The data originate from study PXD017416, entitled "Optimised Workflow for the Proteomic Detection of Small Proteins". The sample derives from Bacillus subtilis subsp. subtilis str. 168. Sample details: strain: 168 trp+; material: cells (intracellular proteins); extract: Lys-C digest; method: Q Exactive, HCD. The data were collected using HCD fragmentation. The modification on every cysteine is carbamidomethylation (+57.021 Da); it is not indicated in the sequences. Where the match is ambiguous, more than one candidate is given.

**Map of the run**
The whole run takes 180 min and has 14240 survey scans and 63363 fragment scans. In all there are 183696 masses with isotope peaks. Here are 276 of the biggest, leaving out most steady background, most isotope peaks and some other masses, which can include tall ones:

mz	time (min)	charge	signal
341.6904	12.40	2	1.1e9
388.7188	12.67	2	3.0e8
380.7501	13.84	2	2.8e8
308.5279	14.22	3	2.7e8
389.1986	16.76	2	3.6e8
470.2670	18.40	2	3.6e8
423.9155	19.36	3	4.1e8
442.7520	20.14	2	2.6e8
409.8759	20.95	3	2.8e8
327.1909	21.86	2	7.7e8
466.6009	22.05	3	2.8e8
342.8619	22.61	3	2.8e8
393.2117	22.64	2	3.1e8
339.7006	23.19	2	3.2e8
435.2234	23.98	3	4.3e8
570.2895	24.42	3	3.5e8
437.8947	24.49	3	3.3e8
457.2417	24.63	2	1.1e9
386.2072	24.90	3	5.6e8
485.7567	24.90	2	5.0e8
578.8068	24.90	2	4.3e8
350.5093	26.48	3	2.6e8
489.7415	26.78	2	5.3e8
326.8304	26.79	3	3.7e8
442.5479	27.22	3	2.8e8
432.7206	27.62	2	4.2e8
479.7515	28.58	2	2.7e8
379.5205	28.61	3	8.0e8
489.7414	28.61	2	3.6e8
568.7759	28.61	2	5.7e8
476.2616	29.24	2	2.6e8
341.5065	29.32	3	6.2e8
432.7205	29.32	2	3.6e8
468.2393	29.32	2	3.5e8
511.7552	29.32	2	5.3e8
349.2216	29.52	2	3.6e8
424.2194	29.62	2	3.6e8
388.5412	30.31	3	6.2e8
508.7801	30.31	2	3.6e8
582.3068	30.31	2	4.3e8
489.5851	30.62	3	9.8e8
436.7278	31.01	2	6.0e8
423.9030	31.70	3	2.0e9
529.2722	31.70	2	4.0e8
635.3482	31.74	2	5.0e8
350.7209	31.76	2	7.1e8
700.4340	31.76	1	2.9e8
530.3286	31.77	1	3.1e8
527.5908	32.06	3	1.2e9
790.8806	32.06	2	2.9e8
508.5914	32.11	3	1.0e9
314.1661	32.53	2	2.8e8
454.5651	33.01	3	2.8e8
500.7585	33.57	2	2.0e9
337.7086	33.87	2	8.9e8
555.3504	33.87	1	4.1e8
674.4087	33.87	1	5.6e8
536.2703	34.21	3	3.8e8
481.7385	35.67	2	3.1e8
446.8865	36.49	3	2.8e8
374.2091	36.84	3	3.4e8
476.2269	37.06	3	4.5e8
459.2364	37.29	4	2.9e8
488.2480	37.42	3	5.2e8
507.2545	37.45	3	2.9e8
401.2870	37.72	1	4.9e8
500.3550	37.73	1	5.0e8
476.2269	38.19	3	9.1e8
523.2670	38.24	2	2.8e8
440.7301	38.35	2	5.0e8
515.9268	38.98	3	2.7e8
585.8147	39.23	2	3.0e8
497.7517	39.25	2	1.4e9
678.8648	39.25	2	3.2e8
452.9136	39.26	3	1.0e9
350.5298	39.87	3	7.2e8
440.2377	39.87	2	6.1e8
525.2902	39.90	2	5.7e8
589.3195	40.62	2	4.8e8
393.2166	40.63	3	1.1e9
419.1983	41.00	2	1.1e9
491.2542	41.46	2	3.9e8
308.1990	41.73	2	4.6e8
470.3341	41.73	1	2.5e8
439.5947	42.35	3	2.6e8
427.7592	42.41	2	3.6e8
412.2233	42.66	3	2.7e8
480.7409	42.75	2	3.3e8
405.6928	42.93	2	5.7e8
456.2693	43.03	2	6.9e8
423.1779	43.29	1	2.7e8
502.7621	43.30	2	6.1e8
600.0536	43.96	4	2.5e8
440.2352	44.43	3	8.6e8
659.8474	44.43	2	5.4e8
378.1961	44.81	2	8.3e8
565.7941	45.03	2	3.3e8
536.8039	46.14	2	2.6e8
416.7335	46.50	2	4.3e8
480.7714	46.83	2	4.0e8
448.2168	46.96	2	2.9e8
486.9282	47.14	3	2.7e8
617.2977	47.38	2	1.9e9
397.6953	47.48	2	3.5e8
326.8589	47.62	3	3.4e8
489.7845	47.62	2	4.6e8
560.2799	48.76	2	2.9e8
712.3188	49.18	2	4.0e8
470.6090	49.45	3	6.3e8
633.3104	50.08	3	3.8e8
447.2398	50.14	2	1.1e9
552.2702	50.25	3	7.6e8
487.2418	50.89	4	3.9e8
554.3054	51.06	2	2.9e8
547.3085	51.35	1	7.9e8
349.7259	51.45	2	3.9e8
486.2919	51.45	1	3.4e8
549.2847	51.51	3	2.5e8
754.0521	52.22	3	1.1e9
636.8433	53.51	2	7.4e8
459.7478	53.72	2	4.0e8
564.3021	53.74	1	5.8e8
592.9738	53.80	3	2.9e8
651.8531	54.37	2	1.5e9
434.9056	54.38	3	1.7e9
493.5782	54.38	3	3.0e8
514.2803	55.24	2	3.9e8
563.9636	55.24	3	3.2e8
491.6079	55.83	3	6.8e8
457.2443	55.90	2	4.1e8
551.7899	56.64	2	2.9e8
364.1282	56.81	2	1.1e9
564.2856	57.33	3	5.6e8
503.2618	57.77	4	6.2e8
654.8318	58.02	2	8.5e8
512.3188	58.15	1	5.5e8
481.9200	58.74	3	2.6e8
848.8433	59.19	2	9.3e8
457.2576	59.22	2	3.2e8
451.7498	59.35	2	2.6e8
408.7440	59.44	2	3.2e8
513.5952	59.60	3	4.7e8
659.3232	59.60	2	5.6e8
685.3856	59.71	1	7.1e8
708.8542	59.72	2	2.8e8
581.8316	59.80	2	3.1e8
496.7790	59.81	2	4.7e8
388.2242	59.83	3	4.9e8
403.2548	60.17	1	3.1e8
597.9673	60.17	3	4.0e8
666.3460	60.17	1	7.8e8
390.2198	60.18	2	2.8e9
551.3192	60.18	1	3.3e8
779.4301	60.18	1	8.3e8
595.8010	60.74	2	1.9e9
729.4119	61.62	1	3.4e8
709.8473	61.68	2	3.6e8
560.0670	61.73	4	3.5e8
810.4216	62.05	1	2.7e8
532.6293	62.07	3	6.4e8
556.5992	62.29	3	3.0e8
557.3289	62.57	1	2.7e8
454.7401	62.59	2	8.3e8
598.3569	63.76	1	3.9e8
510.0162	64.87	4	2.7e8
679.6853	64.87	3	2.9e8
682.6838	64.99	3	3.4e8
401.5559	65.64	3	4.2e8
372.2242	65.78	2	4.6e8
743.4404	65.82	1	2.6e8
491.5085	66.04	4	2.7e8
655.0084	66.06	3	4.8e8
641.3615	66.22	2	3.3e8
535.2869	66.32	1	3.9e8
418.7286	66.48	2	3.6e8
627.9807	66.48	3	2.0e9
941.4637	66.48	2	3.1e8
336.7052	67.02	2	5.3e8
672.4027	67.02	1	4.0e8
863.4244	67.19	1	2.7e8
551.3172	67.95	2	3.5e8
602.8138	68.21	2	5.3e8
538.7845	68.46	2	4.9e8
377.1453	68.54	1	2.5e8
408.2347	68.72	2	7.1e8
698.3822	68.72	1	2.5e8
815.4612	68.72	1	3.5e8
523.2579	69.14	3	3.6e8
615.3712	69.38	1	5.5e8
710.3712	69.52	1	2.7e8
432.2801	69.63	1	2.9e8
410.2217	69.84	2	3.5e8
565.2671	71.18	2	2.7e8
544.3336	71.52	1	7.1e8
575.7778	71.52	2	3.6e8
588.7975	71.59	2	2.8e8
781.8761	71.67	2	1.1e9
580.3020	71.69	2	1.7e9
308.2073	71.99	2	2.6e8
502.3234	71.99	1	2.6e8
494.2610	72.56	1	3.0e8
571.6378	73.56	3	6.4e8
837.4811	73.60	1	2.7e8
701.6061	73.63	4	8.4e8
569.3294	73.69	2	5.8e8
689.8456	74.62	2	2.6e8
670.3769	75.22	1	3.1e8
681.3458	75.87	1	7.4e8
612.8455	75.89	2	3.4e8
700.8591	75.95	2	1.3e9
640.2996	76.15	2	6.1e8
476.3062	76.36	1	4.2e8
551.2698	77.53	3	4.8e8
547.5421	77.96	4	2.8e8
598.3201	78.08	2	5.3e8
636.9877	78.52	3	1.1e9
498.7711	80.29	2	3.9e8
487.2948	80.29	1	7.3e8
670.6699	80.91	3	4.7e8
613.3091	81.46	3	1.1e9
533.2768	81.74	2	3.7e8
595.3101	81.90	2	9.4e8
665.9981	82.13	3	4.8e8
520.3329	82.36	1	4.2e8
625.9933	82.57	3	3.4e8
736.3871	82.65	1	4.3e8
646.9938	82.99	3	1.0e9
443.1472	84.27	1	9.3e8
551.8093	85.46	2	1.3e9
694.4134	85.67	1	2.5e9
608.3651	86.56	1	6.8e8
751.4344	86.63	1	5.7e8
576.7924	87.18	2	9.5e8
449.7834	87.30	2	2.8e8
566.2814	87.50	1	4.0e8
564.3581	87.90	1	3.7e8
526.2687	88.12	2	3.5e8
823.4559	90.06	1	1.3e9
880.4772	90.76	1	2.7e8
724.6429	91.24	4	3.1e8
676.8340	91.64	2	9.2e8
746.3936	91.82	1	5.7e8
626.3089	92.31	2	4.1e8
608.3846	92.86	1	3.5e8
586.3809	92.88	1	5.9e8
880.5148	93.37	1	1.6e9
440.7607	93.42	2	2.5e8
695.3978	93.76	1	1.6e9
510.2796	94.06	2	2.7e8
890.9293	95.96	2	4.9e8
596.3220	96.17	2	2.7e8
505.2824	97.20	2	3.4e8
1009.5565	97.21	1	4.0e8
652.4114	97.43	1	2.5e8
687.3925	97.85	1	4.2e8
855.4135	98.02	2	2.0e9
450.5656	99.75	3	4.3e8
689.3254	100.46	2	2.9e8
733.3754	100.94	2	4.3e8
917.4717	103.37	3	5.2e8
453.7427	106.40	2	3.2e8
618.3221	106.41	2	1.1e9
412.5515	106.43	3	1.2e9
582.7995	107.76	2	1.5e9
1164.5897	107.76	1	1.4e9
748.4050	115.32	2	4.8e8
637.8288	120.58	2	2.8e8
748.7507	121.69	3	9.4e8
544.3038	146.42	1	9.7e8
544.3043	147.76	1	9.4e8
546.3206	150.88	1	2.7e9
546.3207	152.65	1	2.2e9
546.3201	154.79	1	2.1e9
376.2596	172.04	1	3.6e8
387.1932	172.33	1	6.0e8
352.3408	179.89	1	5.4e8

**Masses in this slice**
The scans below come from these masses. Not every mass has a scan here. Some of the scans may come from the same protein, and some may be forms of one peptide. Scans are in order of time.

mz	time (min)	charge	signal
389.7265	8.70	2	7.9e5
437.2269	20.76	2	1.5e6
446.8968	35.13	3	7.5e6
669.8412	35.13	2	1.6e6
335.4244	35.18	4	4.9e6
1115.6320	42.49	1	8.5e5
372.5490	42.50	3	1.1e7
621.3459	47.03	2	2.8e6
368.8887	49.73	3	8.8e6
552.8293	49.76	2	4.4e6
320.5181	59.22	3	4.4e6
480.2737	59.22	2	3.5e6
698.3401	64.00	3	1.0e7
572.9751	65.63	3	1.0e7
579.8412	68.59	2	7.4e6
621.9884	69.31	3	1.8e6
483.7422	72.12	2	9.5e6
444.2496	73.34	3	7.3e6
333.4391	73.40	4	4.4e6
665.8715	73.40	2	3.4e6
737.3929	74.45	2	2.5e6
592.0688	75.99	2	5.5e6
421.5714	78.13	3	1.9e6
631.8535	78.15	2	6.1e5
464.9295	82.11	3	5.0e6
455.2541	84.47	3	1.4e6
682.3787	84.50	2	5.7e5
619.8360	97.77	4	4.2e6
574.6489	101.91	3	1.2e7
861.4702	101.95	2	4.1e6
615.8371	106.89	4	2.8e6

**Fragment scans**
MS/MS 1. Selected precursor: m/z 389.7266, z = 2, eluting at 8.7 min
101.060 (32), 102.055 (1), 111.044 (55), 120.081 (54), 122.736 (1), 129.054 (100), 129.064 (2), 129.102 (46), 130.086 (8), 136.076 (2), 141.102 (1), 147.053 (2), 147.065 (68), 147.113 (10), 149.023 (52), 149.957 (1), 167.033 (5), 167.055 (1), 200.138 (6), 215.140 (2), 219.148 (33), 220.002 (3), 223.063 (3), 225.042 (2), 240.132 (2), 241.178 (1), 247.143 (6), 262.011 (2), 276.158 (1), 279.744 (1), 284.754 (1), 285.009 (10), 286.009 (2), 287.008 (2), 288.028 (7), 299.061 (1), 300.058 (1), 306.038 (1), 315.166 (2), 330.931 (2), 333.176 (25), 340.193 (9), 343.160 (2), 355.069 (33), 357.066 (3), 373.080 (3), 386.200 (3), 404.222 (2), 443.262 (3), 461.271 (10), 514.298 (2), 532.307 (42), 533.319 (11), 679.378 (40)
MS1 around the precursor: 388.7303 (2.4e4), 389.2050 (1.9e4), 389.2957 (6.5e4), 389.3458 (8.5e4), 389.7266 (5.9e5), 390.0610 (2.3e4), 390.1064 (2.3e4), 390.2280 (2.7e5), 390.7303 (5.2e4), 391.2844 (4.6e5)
Top candidate: VFAKGEK [99%]
Annotation: [(102.055, "imm E"), (120.081, "imm F"), (129.102, "y1-H2O"), (130.086, "y1-NH3"), (147.113, "y1"), (219.148, "a2"), (247.143, "b2"), (276.158, "y2"), (315.166, "y3-H2O"), (333.176, "y3"), (340.193, "y6(2+)"), (386.200, "internal-AKGE"), (443.262, "y4-H2O"), (461.271, "y4"), (514.298, "y5-H2O"), (532.307, "y5"), (679.378, "y6")]

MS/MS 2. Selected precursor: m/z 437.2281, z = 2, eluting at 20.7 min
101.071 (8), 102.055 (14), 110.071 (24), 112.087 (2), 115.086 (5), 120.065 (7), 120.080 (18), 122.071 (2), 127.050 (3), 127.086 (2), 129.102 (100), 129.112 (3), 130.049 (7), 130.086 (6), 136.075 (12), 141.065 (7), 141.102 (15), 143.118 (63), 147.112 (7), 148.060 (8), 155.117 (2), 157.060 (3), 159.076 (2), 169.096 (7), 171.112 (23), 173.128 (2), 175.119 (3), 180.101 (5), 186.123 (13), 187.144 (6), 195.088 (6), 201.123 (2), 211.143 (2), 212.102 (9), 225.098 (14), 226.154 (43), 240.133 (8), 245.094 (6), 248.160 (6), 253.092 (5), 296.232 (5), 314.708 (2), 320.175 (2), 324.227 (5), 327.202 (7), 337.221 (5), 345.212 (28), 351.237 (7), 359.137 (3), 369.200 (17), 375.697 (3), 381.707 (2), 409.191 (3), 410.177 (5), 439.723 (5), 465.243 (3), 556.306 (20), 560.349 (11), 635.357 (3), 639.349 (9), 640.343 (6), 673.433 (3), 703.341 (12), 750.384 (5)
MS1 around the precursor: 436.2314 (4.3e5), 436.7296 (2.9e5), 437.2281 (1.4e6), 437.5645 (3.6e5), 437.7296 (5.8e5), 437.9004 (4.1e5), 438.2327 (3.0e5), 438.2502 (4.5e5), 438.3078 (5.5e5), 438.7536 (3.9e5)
Top candidate: GLM(ox)PNPKT [99%]
Annotation: [(102.055, "y1-H2O"), (120.065, "y1"), (143.118, "a2"), (171.112, "b2"), (248.160, "y2"), (327.202, "y3-H2O"), (345.212, "y3"), (359.137, "internal-M(ox)PN"), (465.243, "b5-CH4SO"), (556.306, "y5"), (703.341, "y6")]

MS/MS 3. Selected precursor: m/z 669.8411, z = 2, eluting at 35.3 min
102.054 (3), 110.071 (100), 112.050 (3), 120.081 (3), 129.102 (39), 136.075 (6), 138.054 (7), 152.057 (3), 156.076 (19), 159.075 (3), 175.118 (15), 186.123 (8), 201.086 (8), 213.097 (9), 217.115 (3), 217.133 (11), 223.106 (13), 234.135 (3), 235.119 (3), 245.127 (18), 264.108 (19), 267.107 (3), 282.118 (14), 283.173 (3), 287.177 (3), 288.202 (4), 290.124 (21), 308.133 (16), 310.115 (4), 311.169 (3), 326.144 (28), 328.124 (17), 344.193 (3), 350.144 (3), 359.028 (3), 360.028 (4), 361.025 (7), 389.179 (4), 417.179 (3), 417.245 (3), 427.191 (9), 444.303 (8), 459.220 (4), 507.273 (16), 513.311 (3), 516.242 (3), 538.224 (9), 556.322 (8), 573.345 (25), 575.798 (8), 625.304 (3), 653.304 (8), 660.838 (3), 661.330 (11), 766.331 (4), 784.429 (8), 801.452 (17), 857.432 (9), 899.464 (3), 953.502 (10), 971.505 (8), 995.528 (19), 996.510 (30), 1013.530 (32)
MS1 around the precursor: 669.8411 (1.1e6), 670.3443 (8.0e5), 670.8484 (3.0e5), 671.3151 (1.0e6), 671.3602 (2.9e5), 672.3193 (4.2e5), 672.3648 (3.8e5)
Top candidate: STHPDLDERIR [99%]
Annotation: [(102.054, "imm E"), (110.071, "imm H"), (175.118, "y1"), (235.119, "internal-HP"), (288.202, "y2"), (308.133, "b3-H2O"), (326.144, "b3"), (350.144, "internal-HPD"), (444.303, "y3"), (507.273, "y8(2+)"), (538.224, "b5"), (556.322, "y4-NH3"), (573.345, "y4"), (575.798, "y9(2+)"), (660.838, "precursor-H2O(2+)"), (661.330, "precursor-NH3(2+)"), (766.331, "b7"), (784.429, "y6-NH3"), (801.452, "y6"), (899.464, "y7-NH3"), (995.528, "y8-H2O"), (996.510, "y8-NH3"), (1013.530, "y8")]

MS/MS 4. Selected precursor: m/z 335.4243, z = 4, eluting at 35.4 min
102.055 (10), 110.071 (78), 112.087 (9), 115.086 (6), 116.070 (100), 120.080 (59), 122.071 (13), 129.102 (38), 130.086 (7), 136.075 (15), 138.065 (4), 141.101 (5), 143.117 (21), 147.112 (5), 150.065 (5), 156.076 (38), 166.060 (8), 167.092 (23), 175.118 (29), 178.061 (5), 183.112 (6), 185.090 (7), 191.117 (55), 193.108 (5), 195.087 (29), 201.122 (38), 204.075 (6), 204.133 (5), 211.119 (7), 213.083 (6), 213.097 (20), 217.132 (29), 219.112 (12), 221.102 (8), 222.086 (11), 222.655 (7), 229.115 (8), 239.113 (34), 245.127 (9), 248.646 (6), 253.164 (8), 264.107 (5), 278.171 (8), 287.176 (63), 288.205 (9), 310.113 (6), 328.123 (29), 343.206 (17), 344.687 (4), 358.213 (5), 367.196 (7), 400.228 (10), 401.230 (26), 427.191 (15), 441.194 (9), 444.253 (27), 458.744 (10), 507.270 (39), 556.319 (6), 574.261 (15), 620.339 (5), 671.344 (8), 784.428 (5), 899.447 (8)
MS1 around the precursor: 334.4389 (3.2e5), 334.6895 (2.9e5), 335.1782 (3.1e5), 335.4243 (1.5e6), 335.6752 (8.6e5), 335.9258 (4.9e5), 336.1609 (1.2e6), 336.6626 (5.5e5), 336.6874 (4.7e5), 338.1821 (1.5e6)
The same neutral mass as scan 3, in a different charge state and at about the same time. The peaks in common include scan 3's y1, y2 and y8(2+).
Top candidate: STHPDLDERIR [99%]
Annotation: [(102.055, "imm E"), (110.071, "imm H"), (112.087, "imm R-NH3"), (175.118, "y1"), (222.655, "y3(2+)"), (278.171, "y4-H2O(2+)"), (287.176, "y4(2+)"), (288.205, "y2"), (344.687, "y5(2+)"), (401.230, "y6(2+)"), (441.194, "internal-PDLD"), (458.744, "y7(2+)"), (507.270, "y8(2+)"), (556.319, "y4-NH3"), (671.344, "y5-NH3"), (784.428, "y6-NH3"), (899.447, "y7-NH3")]

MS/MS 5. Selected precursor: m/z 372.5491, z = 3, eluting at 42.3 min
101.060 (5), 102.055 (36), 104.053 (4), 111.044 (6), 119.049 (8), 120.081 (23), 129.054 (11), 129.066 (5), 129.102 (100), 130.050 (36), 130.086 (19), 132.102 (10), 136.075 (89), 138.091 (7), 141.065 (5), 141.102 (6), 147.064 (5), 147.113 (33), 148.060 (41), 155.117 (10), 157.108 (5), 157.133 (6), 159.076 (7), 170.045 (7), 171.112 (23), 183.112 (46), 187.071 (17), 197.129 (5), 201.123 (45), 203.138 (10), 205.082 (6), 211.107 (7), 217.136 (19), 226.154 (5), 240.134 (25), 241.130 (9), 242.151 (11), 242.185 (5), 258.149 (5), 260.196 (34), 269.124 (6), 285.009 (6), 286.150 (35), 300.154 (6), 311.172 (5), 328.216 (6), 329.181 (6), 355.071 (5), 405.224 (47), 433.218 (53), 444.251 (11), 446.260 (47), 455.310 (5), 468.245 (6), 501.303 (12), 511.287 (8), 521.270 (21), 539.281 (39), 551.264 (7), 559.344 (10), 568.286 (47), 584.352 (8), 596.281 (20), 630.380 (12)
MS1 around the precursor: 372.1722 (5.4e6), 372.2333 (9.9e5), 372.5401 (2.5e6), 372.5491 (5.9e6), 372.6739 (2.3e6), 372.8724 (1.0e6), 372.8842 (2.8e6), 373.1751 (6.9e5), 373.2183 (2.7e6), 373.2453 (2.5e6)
Top candidate: EVEKAIGEIK [99%]
Annotation: [(102.055, "a1"), (129.102, "y1-H2O"), (130.086, "y1-NH3"), (147.113, "y1"), (201.123, "a2"), (211.107, "b2-H2O"), (242.151, "internal-AIG"), (242.185, "y2-H2O"), (260.196, "y2"), (300.154, "internal-IGE"), (311.172, "internal-EKA-H2O"), (329.181, "internal-EKA"), (446.260, "y4"), (468.245, "b4-H2O"), (539.281, "b5-H2O"), (559.344, "y5"), (630.380, "y6")]

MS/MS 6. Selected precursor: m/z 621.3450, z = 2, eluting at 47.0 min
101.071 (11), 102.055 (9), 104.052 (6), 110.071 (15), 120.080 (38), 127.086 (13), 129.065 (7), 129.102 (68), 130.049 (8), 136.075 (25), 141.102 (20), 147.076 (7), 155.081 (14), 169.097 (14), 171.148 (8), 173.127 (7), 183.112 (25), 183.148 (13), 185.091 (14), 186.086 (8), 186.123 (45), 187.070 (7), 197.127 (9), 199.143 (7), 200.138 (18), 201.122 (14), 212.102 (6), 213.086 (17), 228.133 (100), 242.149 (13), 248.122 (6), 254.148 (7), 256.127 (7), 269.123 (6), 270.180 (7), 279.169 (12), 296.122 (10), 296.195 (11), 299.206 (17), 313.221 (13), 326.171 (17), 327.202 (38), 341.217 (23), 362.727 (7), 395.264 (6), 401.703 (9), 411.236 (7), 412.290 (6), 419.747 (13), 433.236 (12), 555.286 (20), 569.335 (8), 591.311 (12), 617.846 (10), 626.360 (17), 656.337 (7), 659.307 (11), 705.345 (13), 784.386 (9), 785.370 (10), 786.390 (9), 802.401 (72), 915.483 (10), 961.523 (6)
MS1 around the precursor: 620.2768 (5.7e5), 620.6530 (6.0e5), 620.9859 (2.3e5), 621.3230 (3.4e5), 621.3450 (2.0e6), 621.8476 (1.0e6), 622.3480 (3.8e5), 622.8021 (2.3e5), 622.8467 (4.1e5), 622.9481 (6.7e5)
Top candidate: GAVVLPNGTGKTQ [99%]
Annotation: [(101.071, "a2"), (129.065, "b2"), (130.049, "y1-NH3"), (147.076, "y1"), (200.138, "a3"), (228.133, "b3"), (248.122, "y2"), (269.123, "internal-PNG"), (270.180, "internal-AVV"), (299.206, "a4"), (327.202, "b4"), (401.703, "y8(2+)"), (433.236, "y4"), (555.286, "internal-PNGTGK"), (591.311, "y6"), (705.345, "y7"), (784.386, "y8-H2O"), (785.370, "y8-NH3"), (802.401, "y8"), (915.483, "y9")]

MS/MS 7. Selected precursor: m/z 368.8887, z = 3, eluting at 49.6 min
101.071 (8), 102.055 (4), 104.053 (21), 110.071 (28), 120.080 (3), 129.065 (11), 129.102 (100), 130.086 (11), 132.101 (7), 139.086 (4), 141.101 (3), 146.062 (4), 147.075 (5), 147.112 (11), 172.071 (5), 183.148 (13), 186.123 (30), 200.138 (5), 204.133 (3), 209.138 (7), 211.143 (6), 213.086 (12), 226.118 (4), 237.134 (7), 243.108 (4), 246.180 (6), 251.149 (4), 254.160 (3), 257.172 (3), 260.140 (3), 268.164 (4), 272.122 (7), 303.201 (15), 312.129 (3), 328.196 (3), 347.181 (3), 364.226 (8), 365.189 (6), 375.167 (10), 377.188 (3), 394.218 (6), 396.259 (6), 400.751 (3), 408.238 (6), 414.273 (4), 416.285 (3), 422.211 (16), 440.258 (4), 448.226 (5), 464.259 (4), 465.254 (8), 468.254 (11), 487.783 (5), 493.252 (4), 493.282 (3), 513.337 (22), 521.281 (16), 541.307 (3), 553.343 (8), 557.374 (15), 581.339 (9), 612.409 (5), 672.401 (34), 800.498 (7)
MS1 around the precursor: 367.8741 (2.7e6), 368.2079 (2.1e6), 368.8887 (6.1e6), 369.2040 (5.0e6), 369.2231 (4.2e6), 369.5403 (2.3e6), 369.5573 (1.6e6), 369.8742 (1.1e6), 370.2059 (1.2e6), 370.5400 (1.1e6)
Top candidate: AGNIHVPIGKV [99%]
Annotation: [(101.071, "a2"), (110.071, "imm H"), (129.065, "b2"), (243.108, "b3"), (246.180, "y2"), (257.172, "y5(2+)"), (303.201, "y3"), (416.285, "y4"), (465.254, "a5"), (493.252, "b5"), (513.337, "y5"), (612.409, "y6")]

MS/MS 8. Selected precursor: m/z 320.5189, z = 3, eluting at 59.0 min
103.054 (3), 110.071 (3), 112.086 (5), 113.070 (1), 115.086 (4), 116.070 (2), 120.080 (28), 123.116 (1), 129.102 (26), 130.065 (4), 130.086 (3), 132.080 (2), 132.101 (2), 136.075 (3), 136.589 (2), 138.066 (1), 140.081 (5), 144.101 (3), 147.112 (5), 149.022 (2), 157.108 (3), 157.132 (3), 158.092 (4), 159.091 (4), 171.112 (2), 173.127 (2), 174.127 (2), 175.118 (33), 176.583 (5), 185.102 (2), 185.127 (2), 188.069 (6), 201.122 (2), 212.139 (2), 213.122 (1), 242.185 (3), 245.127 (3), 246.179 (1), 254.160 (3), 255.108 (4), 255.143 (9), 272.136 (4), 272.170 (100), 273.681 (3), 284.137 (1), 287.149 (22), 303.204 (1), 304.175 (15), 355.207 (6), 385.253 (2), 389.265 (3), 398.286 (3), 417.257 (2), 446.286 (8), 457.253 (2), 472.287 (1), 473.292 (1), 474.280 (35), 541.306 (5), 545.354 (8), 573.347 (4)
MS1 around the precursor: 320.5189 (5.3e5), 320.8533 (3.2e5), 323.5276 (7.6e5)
Top candidate: FRLGVDPR [99%]
Annotation: [(112.086, "imm R-NH3"), (120.080, "imm F"), (136.589, "y2(2+)"), (157.108, "y1-H2O"), (158.092, "y1-NH3"), (171.112, "internal-LG"), (175.118, "y1"), (254.160, "y2-H2O"), (255.143, "y2-NH3"), (272.170, "y2"), (287.149, "b2-NH3"), (304.175, "b2"), (389.265, "a3"), (417.257, "b3"), (446.286, "a4"), (457.253, "b4-NH3"), (474.280, "b4"), (545.354, "a5"), (573.347, "b5")]

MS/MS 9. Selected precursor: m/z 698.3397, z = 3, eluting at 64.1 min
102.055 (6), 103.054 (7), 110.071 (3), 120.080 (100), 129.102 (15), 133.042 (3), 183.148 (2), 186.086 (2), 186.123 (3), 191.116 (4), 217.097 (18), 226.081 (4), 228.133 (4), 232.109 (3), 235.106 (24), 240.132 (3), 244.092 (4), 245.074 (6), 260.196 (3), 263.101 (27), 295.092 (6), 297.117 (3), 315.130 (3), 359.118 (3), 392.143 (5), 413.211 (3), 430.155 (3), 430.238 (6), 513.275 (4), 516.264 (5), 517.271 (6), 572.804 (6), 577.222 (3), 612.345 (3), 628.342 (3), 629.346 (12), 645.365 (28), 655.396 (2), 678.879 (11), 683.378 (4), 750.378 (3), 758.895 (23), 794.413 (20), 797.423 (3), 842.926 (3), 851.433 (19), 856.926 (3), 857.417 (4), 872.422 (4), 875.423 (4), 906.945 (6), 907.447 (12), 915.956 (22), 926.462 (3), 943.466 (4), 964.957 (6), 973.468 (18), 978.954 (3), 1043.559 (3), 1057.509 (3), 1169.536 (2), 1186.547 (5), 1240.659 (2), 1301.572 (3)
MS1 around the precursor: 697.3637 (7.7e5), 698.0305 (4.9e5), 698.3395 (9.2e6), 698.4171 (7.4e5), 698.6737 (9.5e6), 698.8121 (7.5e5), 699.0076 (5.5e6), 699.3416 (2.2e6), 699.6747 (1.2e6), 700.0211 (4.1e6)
Top candidate: none found

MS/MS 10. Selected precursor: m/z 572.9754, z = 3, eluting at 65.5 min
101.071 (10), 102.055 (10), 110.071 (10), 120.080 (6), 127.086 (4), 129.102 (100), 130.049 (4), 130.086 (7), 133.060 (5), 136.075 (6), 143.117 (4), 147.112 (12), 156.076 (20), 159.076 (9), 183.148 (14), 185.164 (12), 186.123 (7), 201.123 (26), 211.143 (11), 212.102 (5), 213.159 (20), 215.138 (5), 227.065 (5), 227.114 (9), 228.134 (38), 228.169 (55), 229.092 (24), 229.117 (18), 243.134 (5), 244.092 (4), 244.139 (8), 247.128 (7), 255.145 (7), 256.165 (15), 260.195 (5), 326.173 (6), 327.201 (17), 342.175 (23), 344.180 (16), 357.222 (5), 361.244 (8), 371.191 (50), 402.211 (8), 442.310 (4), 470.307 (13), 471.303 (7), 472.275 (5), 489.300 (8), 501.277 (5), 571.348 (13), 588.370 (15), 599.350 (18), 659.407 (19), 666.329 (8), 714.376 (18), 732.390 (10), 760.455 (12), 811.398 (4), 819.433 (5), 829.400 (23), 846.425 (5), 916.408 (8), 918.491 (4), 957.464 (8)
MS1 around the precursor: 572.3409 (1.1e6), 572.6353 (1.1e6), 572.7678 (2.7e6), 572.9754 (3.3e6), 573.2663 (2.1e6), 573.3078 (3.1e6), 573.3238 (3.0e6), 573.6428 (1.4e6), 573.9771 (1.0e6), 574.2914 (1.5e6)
Top candidate: SRILEDDQTAVQTLK [99%]
Annotation: [(101.071, "imm Q"), (102.055, "imm E"), (129.102, "y1-H2O"), (130.086, "y1-NH3"), (147.112, "y1"), (227.114, "b2-NH3"), (244.139, "b2"), (260.195, "y2"), (357.222, "b3"), (361.244, "y3"), (442.310, "a4"), (470.307, "b4"), (472.275, "y4-NH3"), (489.300, "y4"), (571.348, "y5-NH3"), (588.370, "y5"), (599.350, "b5"), (659.407, "y6"), (714.376, "b6"), (760.455, "y7"), (811.398, "b7-H2O"), (829.400, "b7"), (957.464, "b8")]

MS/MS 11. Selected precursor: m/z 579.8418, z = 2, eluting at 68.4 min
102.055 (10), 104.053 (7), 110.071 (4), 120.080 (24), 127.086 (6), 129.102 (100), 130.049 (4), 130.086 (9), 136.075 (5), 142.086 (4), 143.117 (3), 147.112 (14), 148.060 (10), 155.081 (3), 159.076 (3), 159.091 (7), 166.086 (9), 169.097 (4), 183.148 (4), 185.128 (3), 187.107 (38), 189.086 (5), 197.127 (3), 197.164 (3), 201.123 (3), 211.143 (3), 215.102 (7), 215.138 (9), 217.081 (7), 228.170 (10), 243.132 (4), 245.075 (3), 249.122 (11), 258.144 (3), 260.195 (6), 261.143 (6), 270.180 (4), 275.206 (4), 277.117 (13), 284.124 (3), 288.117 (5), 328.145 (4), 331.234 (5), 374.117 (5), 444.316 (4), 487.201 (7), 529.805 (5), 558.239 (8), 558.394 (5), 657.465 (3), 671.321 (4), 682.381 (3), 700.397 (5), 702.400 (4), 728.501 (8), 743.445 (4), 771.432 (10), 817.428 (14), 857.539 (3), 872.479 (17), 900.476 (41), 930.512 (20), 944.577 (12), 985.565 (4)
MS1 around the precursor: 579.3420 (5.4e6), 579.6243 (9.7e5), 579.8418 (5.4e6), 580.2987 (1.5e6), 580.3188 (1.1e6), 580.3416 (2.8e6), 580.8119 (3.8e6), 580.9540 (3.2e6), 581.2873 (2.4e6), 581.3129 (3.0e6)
Top candidate: DVSEAVALVKK [95%]
Annotation: [(102.055, "imm E"), (129.102, "y1-H2O"), (130.086, "y1-NH3"), (147.112, "y1"), (187.107, "a2"), (215.102, "b2"), (275.206, "y2"), (284.124, "b3-H2O"), (558.394, "y5"), (657.465, "y6"), (728.501, "y7"), (857.539, "y8"), (944.577, "y9")]

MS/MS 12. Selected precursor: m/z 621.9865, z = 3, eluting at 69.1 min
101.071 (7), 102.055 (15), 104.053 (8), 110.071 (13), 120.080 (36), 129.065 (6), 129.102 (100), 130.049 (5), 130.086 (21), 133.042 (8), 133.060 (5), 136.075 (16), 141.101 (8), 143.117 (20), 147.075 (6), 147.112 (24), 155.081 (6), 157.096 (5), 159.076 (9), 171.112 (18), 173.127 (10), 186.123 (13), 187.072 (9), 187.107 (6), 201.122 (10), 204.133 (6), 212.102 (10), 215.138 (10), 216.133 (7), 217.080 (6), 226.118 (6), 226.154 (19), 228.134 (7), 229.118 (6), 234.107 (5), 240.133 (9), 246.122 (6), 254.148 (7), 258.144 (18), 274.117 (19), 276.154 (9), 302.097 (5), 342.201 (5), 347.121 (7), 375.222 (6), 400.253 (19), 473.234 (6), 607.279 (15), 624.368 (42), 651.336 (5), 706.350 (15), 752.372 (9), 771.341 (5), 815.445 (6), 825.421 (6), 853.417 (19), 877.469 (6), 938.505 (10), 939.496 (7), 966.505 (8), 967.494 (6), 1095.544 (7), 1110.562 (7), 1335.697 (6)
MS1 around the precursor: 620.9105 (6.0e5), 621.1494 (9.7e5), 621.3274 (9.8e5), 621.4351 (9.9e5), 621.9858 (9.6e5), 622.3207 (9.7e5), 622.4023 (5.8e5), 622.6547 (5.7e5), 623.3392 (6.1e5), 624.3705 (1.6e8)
Top candidate: GLM(ox)PNPKTGTVTFEVEK [98%]
Annotation: [(102.055, "imm E"), (104.053, "imm M"), (120.080, "imm F"), (129.102, "y1-H2O"), (130.086, "y1-NH3"), (143.117, "a2"), (147.112, "y1"), (171.112, "b2"), (254.148, "b3-CH4SO"), (258.144, "y2-H2O"), (276.154, "y2"), (375.222, "y3"), (651.336, "y5"), (752.372, "y6"), (1095.544, "b11-NH3"), (1110.562, "y10")]

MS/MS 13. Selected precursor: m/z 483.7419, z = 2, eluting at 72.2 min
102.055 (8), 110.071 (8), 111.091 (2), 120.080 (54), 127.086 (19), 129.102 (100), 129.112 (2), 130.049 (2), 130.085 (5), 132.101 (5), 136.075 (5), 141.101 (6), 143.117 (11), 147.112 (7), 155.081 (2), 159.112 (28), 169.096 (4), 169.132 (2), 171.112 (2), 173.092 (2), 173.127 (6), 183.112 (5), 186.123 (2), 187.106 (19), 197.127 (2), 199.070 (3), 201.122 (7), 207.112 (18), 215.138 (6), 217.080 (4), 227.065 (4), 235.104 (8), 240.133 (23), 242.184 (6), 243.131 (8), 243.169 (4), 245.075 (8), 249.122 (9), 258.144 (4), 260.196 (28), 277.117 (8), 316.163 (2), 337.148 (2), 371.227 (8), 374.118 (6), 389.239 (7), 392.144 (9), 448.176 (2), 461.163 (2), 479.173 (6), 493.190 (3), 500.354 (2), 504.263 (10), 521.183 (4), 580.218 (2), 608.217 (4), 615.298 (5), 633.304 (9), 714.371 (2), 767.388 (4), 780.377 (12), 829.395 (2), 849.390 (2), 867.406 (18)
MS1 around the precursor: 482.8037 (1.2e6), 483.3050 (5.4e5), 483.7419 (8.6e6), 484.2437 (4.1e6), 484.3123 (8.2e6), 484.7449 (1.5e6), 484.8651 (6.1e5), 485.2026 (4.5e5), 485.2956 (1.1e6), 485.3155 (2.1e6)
Top candidate: VSFEDEKL [99%]
Annotation: [(102.055, "imm E"), (120.080, "imm F"), (132.101, "y1"), (159.112, "a2"), (169.096, "b2-H2O"), (187.106, "b2"), (242.184, "y2-H2O"), (243.169, "y2-NH3"), (260.196, "y2"), (316.163, "b3-H2O"), (371.227, "y3-H2O"), (374.118, "internal-EDE"), (389.239, "y3"), (392.144, "internal-FED"), (479.173, "internal-SFED"), (504.263, "y4"), (521.183, "internal-FEDE"), (615.298, "y5-H2O"), (633.304, "y5"), (780.377, "y6"), (849.390, "y7-H2O"), (867.406, "y7")]

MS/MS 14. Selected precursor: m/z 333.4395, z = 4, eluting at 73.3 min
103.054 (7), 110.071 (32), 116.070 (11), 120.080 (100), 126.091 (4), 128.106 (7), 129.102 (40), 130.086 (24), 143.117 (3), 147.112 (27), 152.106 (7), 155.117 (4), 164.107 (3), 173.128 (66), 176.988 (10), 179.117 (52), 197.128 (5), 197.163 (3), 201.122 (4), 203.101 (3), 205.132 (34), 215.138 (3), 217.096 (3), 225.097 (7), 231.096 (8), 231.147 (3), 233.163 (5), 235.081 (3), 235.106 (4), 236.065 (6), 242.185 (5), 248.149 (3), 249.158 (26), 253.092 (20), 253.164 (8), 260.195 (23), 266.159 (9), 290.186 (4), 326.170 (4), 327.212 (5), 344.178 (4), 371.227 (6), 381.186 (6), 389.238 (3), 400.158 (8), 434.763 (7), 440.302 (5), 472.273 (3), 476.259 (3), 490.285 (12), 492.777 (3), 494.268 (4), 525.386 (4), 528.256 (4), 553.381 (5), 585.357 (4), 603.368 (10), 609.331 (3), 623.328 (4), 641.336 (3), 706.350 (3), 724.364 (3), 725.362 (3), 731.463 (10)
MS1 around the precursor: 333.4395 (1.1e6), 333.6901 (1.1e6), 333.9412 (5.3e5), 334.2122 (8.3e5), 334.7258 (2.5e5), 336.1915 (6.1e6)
Top candidate: SLFDHKITELK [99%]
Annotation: [(110.071, "imm H"), (120.080, "imm F"), (129.102, "y1-H2O"), (130.086, "y1-NH3"), (147.112, "y1"), (173.128, "a2"), (197.128, "internal-IT-H2O"), (201.122, "b2"), (203.101, "internal-TE-CO"), (215.138, "internal-IT"), (225.097, "internal-DH-CO"), (231.096, "internal-TE"), (242.185, "y2-H2O"), (253.092, "internal-DH"), (260.195, "y2"), (266.159, "internal-HK"), (326.170, "internal-ITE-H2O"), (344.178, "internal-ITE"), (371.227, "y3-H2O"), (381.186, "internal-DHK"), (389.238, "y3"), (400.158, "internal-FDH"), (434.763, "y7(2+)"), (472.273, "y4-H2O"), (490.285, "y4"), (494.268, "internal-DHKI"), (528.256, "internal-FDHK"), (585.357, "y5-H2O"), (603.368, "y5"), (731.463, "y6")]

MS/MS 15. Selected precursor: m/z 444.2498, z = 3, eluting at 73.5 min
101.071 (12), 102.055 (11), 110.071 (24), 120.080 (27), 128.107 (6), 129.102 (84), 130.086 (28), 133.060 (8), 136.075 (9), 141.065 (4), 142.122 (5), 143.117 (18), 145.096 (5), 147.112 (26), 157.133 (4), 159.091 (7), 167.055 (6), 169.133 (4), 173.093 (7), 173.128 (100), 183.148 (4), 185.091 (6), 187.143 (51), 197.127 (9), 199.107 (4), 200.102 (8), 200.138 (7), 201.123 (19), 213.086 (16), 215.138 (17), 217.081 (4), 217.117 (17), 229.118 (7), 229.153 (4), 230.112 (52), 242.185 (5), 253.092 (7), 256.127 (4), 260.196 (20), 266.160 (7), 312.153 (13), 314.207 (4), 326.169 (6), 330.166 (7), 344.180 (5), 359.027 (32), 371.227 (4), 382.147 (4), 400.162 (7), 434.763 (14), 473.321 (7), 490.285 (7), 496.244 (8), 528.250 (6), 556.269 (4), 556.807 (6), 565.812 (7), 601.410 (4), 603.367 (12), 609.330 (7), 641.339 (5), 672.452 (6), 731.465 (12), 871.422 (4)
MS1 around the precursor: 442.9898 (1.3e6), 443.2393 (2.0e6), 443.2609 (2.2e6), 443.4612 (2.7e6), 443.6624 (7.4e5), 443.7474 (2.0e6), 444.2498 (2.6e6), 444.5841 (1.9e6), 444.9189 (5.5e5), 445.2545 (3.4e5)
Same neutral mass as scan 14, at another charge and at about the same time. The peaks in common include scan 14's b2, y1, y2, y4, y5, y6 and y7(2+).
Top candidate: SLFDHKITELK [99%]
Annotation: [(102.055, "imm E"), (110.071, "imm H"), (120.080, "imm F"), (129.102, "y1-H2O"), (130.086, "y1-NH3"), (147.112, "y1"), (173.128, "a2"), (201.123, "b2"), (242.185, "y2-H2O"), (260.196, "y2"), (326.169, "internal-ITE-H2O"), (344.180, "internal-ITE"), (371.227, "y3-H2O"), (400.162, "internal-FDH"), (434.763, "y7(2+)"), (490.285, "y4"), (556.807, "y9-H2O(2+)"), (565.812, "y9(2+)"), (603.367, "y5"), (731.465, "y6")]

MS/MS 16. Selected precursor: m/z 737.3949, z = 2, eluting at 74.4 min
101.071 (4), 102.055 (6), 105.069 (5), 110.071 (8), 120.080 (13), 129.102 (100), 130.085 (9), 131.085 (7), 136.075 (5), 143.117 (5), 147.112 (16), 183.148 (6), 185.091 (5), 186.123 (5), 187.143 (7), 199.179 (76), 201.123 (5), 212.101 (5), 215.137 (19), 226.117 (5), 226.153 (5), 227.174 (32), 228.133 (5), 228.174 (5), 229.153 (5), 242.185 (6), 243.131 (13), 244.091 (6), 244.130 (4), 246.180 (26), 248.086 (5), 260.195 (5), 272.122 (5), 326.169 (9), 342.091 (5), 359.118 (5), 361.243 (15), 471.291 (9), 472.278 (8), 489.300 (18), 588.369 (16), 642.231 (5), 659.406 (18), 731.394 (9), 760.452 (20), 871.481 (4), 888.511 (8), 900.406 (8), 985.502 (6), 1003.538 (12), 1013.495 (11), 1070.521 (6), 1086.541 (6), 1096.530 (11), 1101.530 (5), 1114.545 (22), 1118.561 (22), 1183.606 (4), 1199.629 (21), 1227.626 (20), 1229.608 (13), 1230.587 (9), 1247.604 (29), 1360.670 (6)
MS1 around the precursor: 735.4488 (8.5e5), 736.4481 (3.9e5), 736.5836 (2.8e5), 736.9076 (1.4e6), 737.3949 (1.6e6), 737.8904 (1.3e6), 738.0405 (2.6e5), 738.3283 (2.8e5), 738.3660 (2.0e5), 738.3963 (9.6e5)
Compared with scan 10, this peptide measures about 243.13 Da lighter. Recurring here: that scan's y1, y2, y3, y4, y5, y6 and y7. Moved by the same mass: that scan's b4 to 227.174 (b2 here).
Top candidate: ILEDDQTAVQTLK [99%]
Annotation: [(101.071, "imm Q"), (102.055, "imm E"), (129.102, "y1-H2O"), (130.085, "y1-NH3"), (147.112, "y1"), (187.143, "internal-TL-CO"), (199.179, "a2"), (215.137, "internal-TL"), (227.174, "b2"), (228.133, "internal-VQ"), (242.185, "y2-H2O"), (243.131, "internal-LE"), (244.091, "internal-DQ"), (260.195, "y2"), (359.118, "internal-DDQ"), (361.243, "y3"), (471.291, "y4-H2O"), (472.278, "y4-NH3"), (489.300, "y4"), (588.369, "y5"), (659.406, "y6"), (760.452, "y7"), (871.481, "y8-NH3"), (888.511, "y8"), (1003.538, "y9"), (1101.530, "y10-NH3"), (1118.561, "y10"), (1230.587, "y11-NH3"), (1247.604, "y11")]

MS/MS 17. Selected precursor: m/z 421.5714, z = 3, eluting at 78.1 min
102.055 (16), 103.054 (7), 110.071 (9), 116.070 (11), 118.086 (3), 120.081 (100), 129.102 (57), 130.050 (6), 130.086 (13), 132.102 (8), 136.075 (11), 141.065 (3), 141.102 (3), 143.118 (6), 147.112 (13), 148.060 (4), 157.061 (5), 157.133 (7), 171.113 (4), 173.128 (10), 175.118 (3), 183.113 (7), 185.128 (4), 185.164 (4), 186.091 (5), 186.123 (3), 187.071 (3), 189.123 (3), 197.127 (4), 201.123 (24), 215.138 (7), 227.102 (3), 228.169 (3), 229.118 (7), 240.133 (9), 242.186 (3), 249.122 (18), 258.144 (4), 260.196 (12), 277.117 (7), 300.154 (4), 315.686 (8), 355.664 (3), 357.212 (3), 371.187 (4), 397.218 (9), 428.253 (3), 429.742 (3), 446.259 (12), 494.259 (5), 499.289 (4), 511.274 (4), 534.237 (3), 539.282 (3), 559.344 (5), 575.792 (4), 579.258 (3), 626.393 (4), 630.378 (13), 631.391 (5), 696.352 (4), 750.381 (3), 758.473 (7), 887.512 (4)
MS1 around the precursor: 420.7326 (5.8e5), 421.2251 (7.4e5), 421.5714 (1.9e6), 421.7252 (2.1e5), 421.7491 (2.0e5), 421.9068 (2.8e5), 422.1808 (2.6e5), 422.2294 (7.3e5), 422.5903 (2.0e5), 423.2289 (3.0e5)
Compared with scan 5, this peptide measures about 147.07 Da heavier. Shared peaks include that scan's y1, y2, y4, y5 and y6.
Top candidate: FEVEKAIGEIK [99%]
Annotation: [(102.055, "imm E"), (120.081, "imm F"), (129.102, "y1-H2O"), (130.086, "y1-NH3"), (147.112, "y1"), (242.186, "y2-H2O"), (249.122, "a2"), (260.196, "y2"), (277.117, "b2"), (300.154, "internal-IGE"), (357.212, "internal-VEK"), (428.253, "y4-H2O"), (446.259, "y4"), (559.344, "y5"), (630.378, "y6"), (758.473, "y7"), (887.512, "y8")]

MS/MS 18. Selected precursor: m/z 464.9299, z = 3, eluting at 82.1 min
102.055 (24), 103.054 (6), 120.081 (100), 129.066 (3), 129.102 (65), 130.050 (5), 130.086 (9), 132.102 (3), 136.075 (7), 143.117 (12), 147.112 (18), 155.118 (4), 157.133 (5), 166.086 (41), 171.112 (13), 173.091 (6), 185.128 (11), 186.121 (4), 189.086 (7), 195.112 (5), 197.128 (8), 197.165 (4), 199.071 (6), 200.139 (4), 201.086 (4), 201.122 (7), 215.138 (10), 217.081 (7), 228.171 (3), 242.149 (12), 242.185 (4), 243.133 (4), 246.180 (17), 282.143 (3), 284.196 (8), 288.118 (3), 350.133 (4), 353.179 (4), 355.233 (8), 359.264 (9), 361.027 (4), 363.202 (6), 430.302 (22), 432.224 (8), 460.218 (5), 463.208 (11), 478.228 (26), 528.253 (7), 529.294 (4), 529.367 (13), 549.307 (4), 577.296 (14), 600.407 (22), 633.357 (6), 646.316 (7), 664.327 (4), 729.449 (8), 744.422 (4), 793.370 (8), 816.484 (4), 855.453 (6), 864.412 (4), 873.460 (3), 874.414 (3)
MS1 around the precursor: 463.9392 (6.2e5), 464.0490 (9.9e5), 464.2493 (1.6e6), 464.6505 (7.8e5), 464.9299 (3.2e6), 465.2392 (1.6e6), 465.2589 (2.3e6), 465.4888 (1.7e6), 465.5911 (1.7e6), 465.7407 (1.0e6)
Top candidate: KAYDVSEAVALVK [99%]
Annotation: [(102.055, "imm E"), (129.102, "y1-H2O"), (130.086, "y1-NH3"), (136.075, "imm Y"), (147.112, "y1"), (200.139, "b2"), (228.171, "y2-H2O"), (242.149, "internal-AVA"), (246.180, "y2"), (284.196, "internal-VAL"), (288.118, "internal-SEA"), (350.133, "internal-AYD"), (355.233, "internal-AVAL"), (359.264, "y3"), (363.202, "b3"), (430.302, "y4"), (460.218, "b4-H2O"), (478.228, "b4"), (529.367, "y5"), (577.296, "b5"), (600.407, "y6"), (646.316, "b6-H2O"), (664.327, "b6"), (729.449, "y7"), (793.370, "b7"), (816.484, "y8"), (864.412, "b8")]

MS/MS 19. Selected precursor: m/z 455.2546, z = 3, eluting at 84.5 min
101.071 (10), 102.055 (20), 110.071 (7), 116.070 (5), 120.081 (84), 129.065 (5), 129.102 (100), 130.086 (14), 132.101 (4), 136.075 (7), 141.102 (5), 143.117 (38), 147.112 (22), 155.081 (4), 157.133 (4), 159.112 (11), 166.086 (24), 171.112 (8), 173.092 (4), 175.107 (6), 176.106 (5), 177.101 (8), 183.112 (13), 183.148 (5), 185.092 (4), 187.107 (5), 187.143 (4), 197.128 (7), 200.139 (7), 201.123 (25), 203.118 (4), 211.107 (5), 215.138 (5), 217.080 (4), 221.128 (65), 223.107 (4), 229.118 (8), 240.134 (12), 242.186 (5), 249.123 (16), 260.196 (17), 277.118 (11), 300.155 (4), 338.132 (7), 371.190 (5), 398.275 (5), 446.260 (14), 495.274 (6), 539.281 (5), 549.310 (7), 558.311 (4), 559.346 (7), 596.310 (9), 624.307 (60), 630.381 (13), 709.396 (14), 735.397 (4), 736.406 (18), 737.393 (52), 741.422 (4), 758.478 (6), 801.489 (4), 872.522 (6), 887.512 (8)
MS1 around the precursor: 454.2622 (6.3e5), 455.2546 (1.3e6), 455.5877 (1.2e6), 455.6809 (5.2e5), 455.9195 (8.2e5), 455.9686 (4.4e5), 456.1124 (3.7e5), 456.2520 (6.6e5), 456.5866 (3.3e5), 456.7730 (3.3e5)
Relative to scan 17, this peptide measures about 101.05 Da heavier. Shared peaks include that scan's y1, y2, y4, y5, y6, y7 and y8.
Top candidate: TFEVEKAIGEIK [99%]
Annotation: [(102.055, "imm E"), (120.081, "imm F"), (129.102, "y1-H2O"), (130.086, "y1-NH3"), (147.112, "y1"), (221.128, "a2"), (242.186, "y2-H2O"), (249.123, "b2"), (260.196, "y2"), (300.155, "internal-IGE"), (371.190, "internal-AIGE"), (446.260, "y4"), (549.310, "y10-H2O(2+)"), (559.346, "y5"), (630.381, "y6"), (758.478, "y7"), (887.512, "y8")]

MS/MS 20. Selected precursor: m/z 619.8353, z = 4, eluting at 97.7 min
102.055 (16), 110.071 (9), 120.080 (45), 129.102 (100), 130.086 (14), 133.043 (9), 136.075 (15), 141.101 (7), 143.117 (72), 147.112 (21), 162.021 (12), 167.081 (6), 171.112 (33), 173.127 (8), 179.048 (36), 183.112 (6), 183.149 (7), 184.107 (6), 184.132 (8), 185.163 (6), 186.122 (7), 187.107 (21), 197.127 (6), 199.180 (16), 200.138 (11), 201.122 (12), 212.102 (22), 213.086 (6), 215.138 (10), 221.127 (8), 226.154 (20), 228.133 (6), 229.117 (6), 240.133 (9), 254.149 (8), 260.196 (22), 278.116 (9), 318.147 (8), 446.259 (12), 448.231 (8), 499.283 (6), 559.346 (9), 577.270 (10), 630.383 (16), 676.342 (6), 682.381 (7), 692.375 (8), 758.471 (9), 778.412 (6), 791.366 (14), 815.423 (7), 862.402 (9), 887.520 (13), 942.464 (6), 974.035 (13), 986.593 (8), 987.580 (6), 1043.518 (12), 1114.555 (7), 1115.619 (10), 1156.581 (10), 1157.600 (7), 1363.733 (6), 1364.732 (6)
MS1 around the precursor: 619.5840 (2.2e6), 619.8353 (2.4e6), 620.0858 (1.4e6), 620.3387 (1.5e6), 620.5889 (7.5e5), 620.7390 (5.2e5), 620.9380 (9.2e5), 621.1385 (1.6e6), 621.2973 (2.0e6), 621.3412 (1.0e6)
Top candidate: GLM(ox)PNPKTGTVTFEVEKAIGEIK as its M+1 isotope [99%]
Annotation: [(102.055, "imm E"), (120.080, "imm F"), (129.102, "y1-H2O"), (130.086, "y1-NH3"), (143.117, "a2"), (147.112, "y1"), (171.112, "b2"), (186.122, "y3-H2O(2+)"), (254.149, "b3-CH4SO"), (260.196, "y2"), (318.147, "b3"), (446.259, "y4"), (559.346, "y5"), (630.383, "y6"), (682.381, "y12(2+)"), (758.471, "y7"), (887.520, "y8"), (974.035, "y18(2+)"), (986.593, "y9"), (1115.619, "y10"), (1156.581, "b22-NH3(2+)"), (1363.733, "y12"), (1364.732, "y12 iso1")]

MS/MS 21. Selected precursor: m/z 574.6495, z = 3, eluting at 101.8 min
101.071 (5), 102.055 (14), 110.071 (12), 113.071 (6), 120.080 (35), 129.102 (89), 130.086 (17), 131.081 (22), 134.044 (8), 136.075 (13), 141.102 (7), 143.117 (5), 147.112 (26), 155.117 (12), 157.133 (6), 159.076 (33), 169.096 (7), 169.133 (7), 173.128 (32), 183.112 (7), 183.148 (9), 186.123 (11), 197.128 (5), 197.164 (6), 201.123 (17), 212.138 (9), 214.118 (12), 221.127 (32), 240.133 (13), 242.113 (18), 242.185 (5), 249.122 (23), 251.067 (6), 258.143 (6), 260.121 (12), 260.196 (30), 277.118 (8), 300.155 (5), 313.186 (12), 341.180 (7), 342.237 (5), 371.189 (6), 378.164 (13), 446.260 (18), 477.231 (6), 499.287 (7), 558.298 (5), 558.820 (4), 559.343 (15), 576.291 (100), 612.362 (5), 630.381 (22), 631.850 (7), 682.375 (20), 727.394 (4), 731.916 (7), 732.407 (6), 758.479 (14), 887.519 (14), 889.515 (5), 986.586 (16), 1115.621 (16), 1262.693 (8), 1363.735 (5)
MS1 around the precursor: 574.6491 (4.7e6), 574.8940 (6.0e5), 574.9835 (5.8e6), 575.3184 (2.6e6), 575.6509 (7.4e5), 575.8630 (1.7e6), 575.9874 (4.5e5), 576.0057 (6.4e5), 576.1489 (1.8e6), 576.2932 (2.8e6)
Against scan 19, the neutral mass is about 358.18 Da heavier. Recurring here: that scan's y1, y2, y4, y5, y6, y7 and y8.
Top candidate: TGTVTFEVEKAIGEIK [99%]
Annotation: [(102.055, "imm E"), (120.080, "imm F"), (129.102, "y1-H2O"), (130.086, "y1-NH3"), (131.081, "a2"), (147.112, "y1"), (159.076, "b2"), (240.133, "internal-GTV-H2O"), (242.113, "b3-H2O"), (242.185, "y2-H2O"), (258.143, "internal-GTV"), (260.121, "b3"), (260.196, "y2"), (300.155, "internal-IGE"), (341.180, "b4-H2O"), (371.189, "internal-AIGE"), (378.164, "internal-TFE"), (446.260, "y4"), (477.231, "internal-VTFE"), (559.343, "y5"), (630.381, "y6"), (631.850, "y11(2+)"), (682.375, "y12(2+)"), (731.916, "y13(2+)"), (758.479, "y7"), (887.519, "y8"), (986.586, "y9"), (1115.621, "y10"), (1262.693, "y11"), (1363.735, "y12")]

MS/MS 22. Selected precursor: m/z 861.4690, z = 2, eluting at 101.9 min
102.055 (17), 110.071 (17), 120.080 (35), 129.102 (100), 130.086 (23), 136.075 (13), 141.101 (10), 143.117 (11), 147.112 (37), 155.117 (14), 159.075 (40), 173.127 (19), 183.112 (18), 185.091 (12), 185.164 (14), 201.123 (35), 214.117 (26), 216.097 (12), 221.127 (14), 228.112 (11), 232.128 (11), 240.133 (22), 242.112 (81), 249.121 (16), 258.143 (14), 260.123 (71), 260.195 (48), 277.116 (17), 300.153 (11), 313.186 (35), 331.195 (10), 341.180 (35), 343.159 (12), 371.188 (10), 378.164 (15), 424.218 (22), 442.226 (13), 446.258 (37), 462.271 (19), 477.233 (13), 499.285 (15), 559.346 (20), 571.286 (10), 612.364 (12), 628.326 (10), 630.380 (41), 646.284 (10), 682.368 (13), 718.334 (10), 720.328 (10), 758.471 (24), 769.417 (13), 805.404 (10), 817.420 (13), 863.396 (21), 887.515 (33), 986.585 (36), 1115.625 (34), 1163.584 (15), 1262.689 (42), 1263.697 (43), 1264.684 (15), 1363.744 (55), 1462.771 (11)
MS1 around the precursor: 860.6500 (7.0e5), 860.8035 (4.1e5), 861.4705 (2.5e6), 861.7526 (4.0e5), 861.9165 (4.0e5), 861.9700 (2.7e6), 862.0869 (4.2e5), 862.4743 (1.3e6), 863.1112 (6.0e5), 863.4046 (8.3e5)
The same neutral mass as scan 21, at another charge and at about the same time. The peaks in common include scan 21's y6, y7, y8, y9, y10, y11, y12 and y12(2+).
Top candidate: TGTVTFEVEKAIGEIK [99%]
Annotation: [(102.055, "imm E"), (120.080, "imm F"), (129.102, "y1-H2O"), (130.086, "y1-NH3"), (147.112, "y1"), (159.075, "b2"), (173.127, "internal-TV-CO"), (183.112, "internal-TV-H2O"), (201.123, "internal-TV"), (221.127, "internal-TF-CO"), (232.128, "a3"), (240.133, "internal-EK-H2O"), (242.112, "b3-H2O"), (249.121, "internal-TF"), (258.143, "internal-EK"), (260.123, "b3"), (260.195, "y2"), (277.116, "internal-FE"), (300.153, "internal-IGE"), (341.180, "b4-H2O"), (371.188, "internal-AIGE"), (378.164, "internal-TFE"), (442.226, "b5-H2O"), (446.258, "y4"), (477.233, "internal-VTFE"), (559.346, "y5"), (612.364, "y6-H2O"), (630.380, "y6"), (682.368, "y12(2+)"), (718.334, "b7-H2O"), (758.471, "y7"), (887.515, "y8"), (986.585, "y9"), (1115.625, "y10"), (1163.584, "b11"), (1262.689, "y11"), (1263.697, "y11 iso1"), (1363.744, "y12")]

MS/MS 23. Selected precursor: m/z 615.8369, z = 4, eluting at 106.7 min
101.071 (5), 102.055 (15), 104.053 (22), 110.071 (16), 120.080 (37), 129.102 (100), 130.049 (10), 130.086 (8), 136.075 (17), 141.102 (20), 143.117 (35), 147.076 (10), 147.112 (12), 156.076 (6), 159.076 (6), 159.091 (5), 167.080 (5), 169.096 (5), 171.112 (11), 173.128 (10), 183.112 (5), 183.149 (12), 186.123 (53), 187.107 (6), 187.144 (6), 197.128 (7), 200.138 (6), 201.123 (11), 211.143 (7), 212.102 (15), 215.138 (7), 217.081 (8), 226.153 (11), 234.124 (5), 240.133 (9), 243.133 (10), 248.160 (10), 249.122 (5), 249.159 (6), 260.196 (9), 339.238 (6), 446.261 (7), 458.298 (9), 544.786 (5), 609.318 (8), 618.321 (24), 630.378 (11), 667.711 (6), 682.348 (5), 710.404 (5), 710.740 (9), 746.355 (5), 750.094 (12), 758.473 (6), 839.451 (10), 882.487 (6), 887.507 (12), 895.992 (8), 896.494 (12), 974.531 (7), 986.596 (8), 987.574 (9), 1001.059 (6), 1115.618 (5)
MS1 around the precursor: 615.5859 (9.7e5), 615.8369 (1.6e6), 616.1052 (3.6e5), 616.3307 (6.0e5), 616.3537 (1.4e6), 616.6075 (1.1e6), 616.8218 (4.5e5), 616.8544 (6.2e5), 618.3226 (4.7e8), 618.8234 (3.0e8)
Top candidate: GLMPNPKTGTVTFEVEKAIGEIK as its M+1 isotope [90%]
Annotation: [(102.055, "imm E"), (104.053, "imm M"), (120.080, "imm F"), (129.102, "y1-H2O"), (130.086, "y1-NH3"), (143.117, "a2"), (147.112, "y1"), (171.112, "b2"), (260.196, "y2"), (446.261, "y4"), (630.378, "y6"), (758.473, "y7"), (839.451, "b8"), (887.507, "y8"), (986.596, "y9"), (1115.618, "y10")]

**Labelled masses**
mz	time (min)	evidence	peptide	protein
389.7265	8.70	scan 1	VFAKGEK	rplA
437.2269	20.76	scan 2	GLM(ox)PNPKT	rplA
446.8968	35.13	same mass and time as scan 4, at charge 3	STHPDLDERIR	htpX
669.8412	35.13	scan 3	STHPDLDERIR	htpX
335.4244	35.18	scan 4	STHPDLDERIR	htpX
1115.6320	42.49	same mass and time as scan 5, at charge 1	EVEKAIGEIK	rplA
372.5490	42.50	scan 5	EVEKAIGEIK	rplA
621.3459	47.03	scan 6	GAVVLPNGTGKTQ	rplA
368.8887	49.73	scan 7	AGNIHVPIGKV	rplA
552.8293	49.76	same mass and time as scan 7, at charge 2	AGNIHVPIGKV	rplA
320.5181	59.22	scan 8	FRLGVDPR	rplA
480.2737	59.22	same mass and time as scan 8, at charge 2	FRLGVDPR	rplA
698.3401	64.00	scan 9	unknown	-
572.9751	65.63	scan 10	SRILEDDQTAVQTLK	htpX
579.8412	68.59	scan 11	DVSEAVALVKK	rplA
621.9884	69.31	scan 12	GLM(ox)PNPKTGTVTFEVEK	rplA
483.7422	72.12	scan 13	VSFEDEKL	rplA
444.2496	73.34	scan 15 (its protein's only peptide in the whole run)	SLFDHKITELK	gatA (rests on one peptide)
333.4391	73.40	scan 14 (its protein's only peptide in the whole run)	SLFDHKITELK	gatA (rests on one peptide)
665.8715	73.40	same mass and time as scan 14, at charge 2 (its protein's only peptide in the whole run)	SLFDHKITELK	gatA (rests on one peptide)
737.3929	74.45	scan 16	ILEDDQTAVQTLK	htpX
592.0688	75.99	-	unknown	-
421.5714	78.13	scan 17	FEVEKAIGEIK	rplA
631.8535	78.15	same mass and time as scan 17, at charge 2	FEVEKAIGEIK	rplA
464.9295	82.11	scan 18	KAYDVSEAVALVK	rplA
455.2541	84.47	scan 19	TFEVEKAIGEIK	rplA
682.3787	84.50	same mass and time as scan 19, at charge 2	TFEVEKAIGEIK	rplA
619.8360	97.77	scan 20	GLM(ox)PNPKTGTVTFEVEKAIGEIK as its M+1 isotope	rplA
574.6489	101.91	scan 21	TGTVTFEVEKAIGEIK	rplA
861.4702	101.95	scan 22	TGTVTFEVEKAIGEIK	rplA
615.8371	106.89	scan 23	GLMPNPKTGTVTFEVEKAIGEIK as its M+1 isotope	rplA

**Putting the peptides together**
- Scans 1, 2, 5, 6, 7, 8, 11, 12, 13, 17, 18, 19, 20, 21, 22 and 23: 14 peptides of Large ribosomal subunit protein uL1 (rplA, Q06797). These scans cover residues 19-32, 46-53, 61-73, 77-83, 135-157 and 168-185 of its 232 residues.
- Scans 3, 4, 10 and 16: 3 peptides of Protease HtpX homolog (htpX, O31657). These scans cover residues 258-272 and 283-293 of its 298 residues.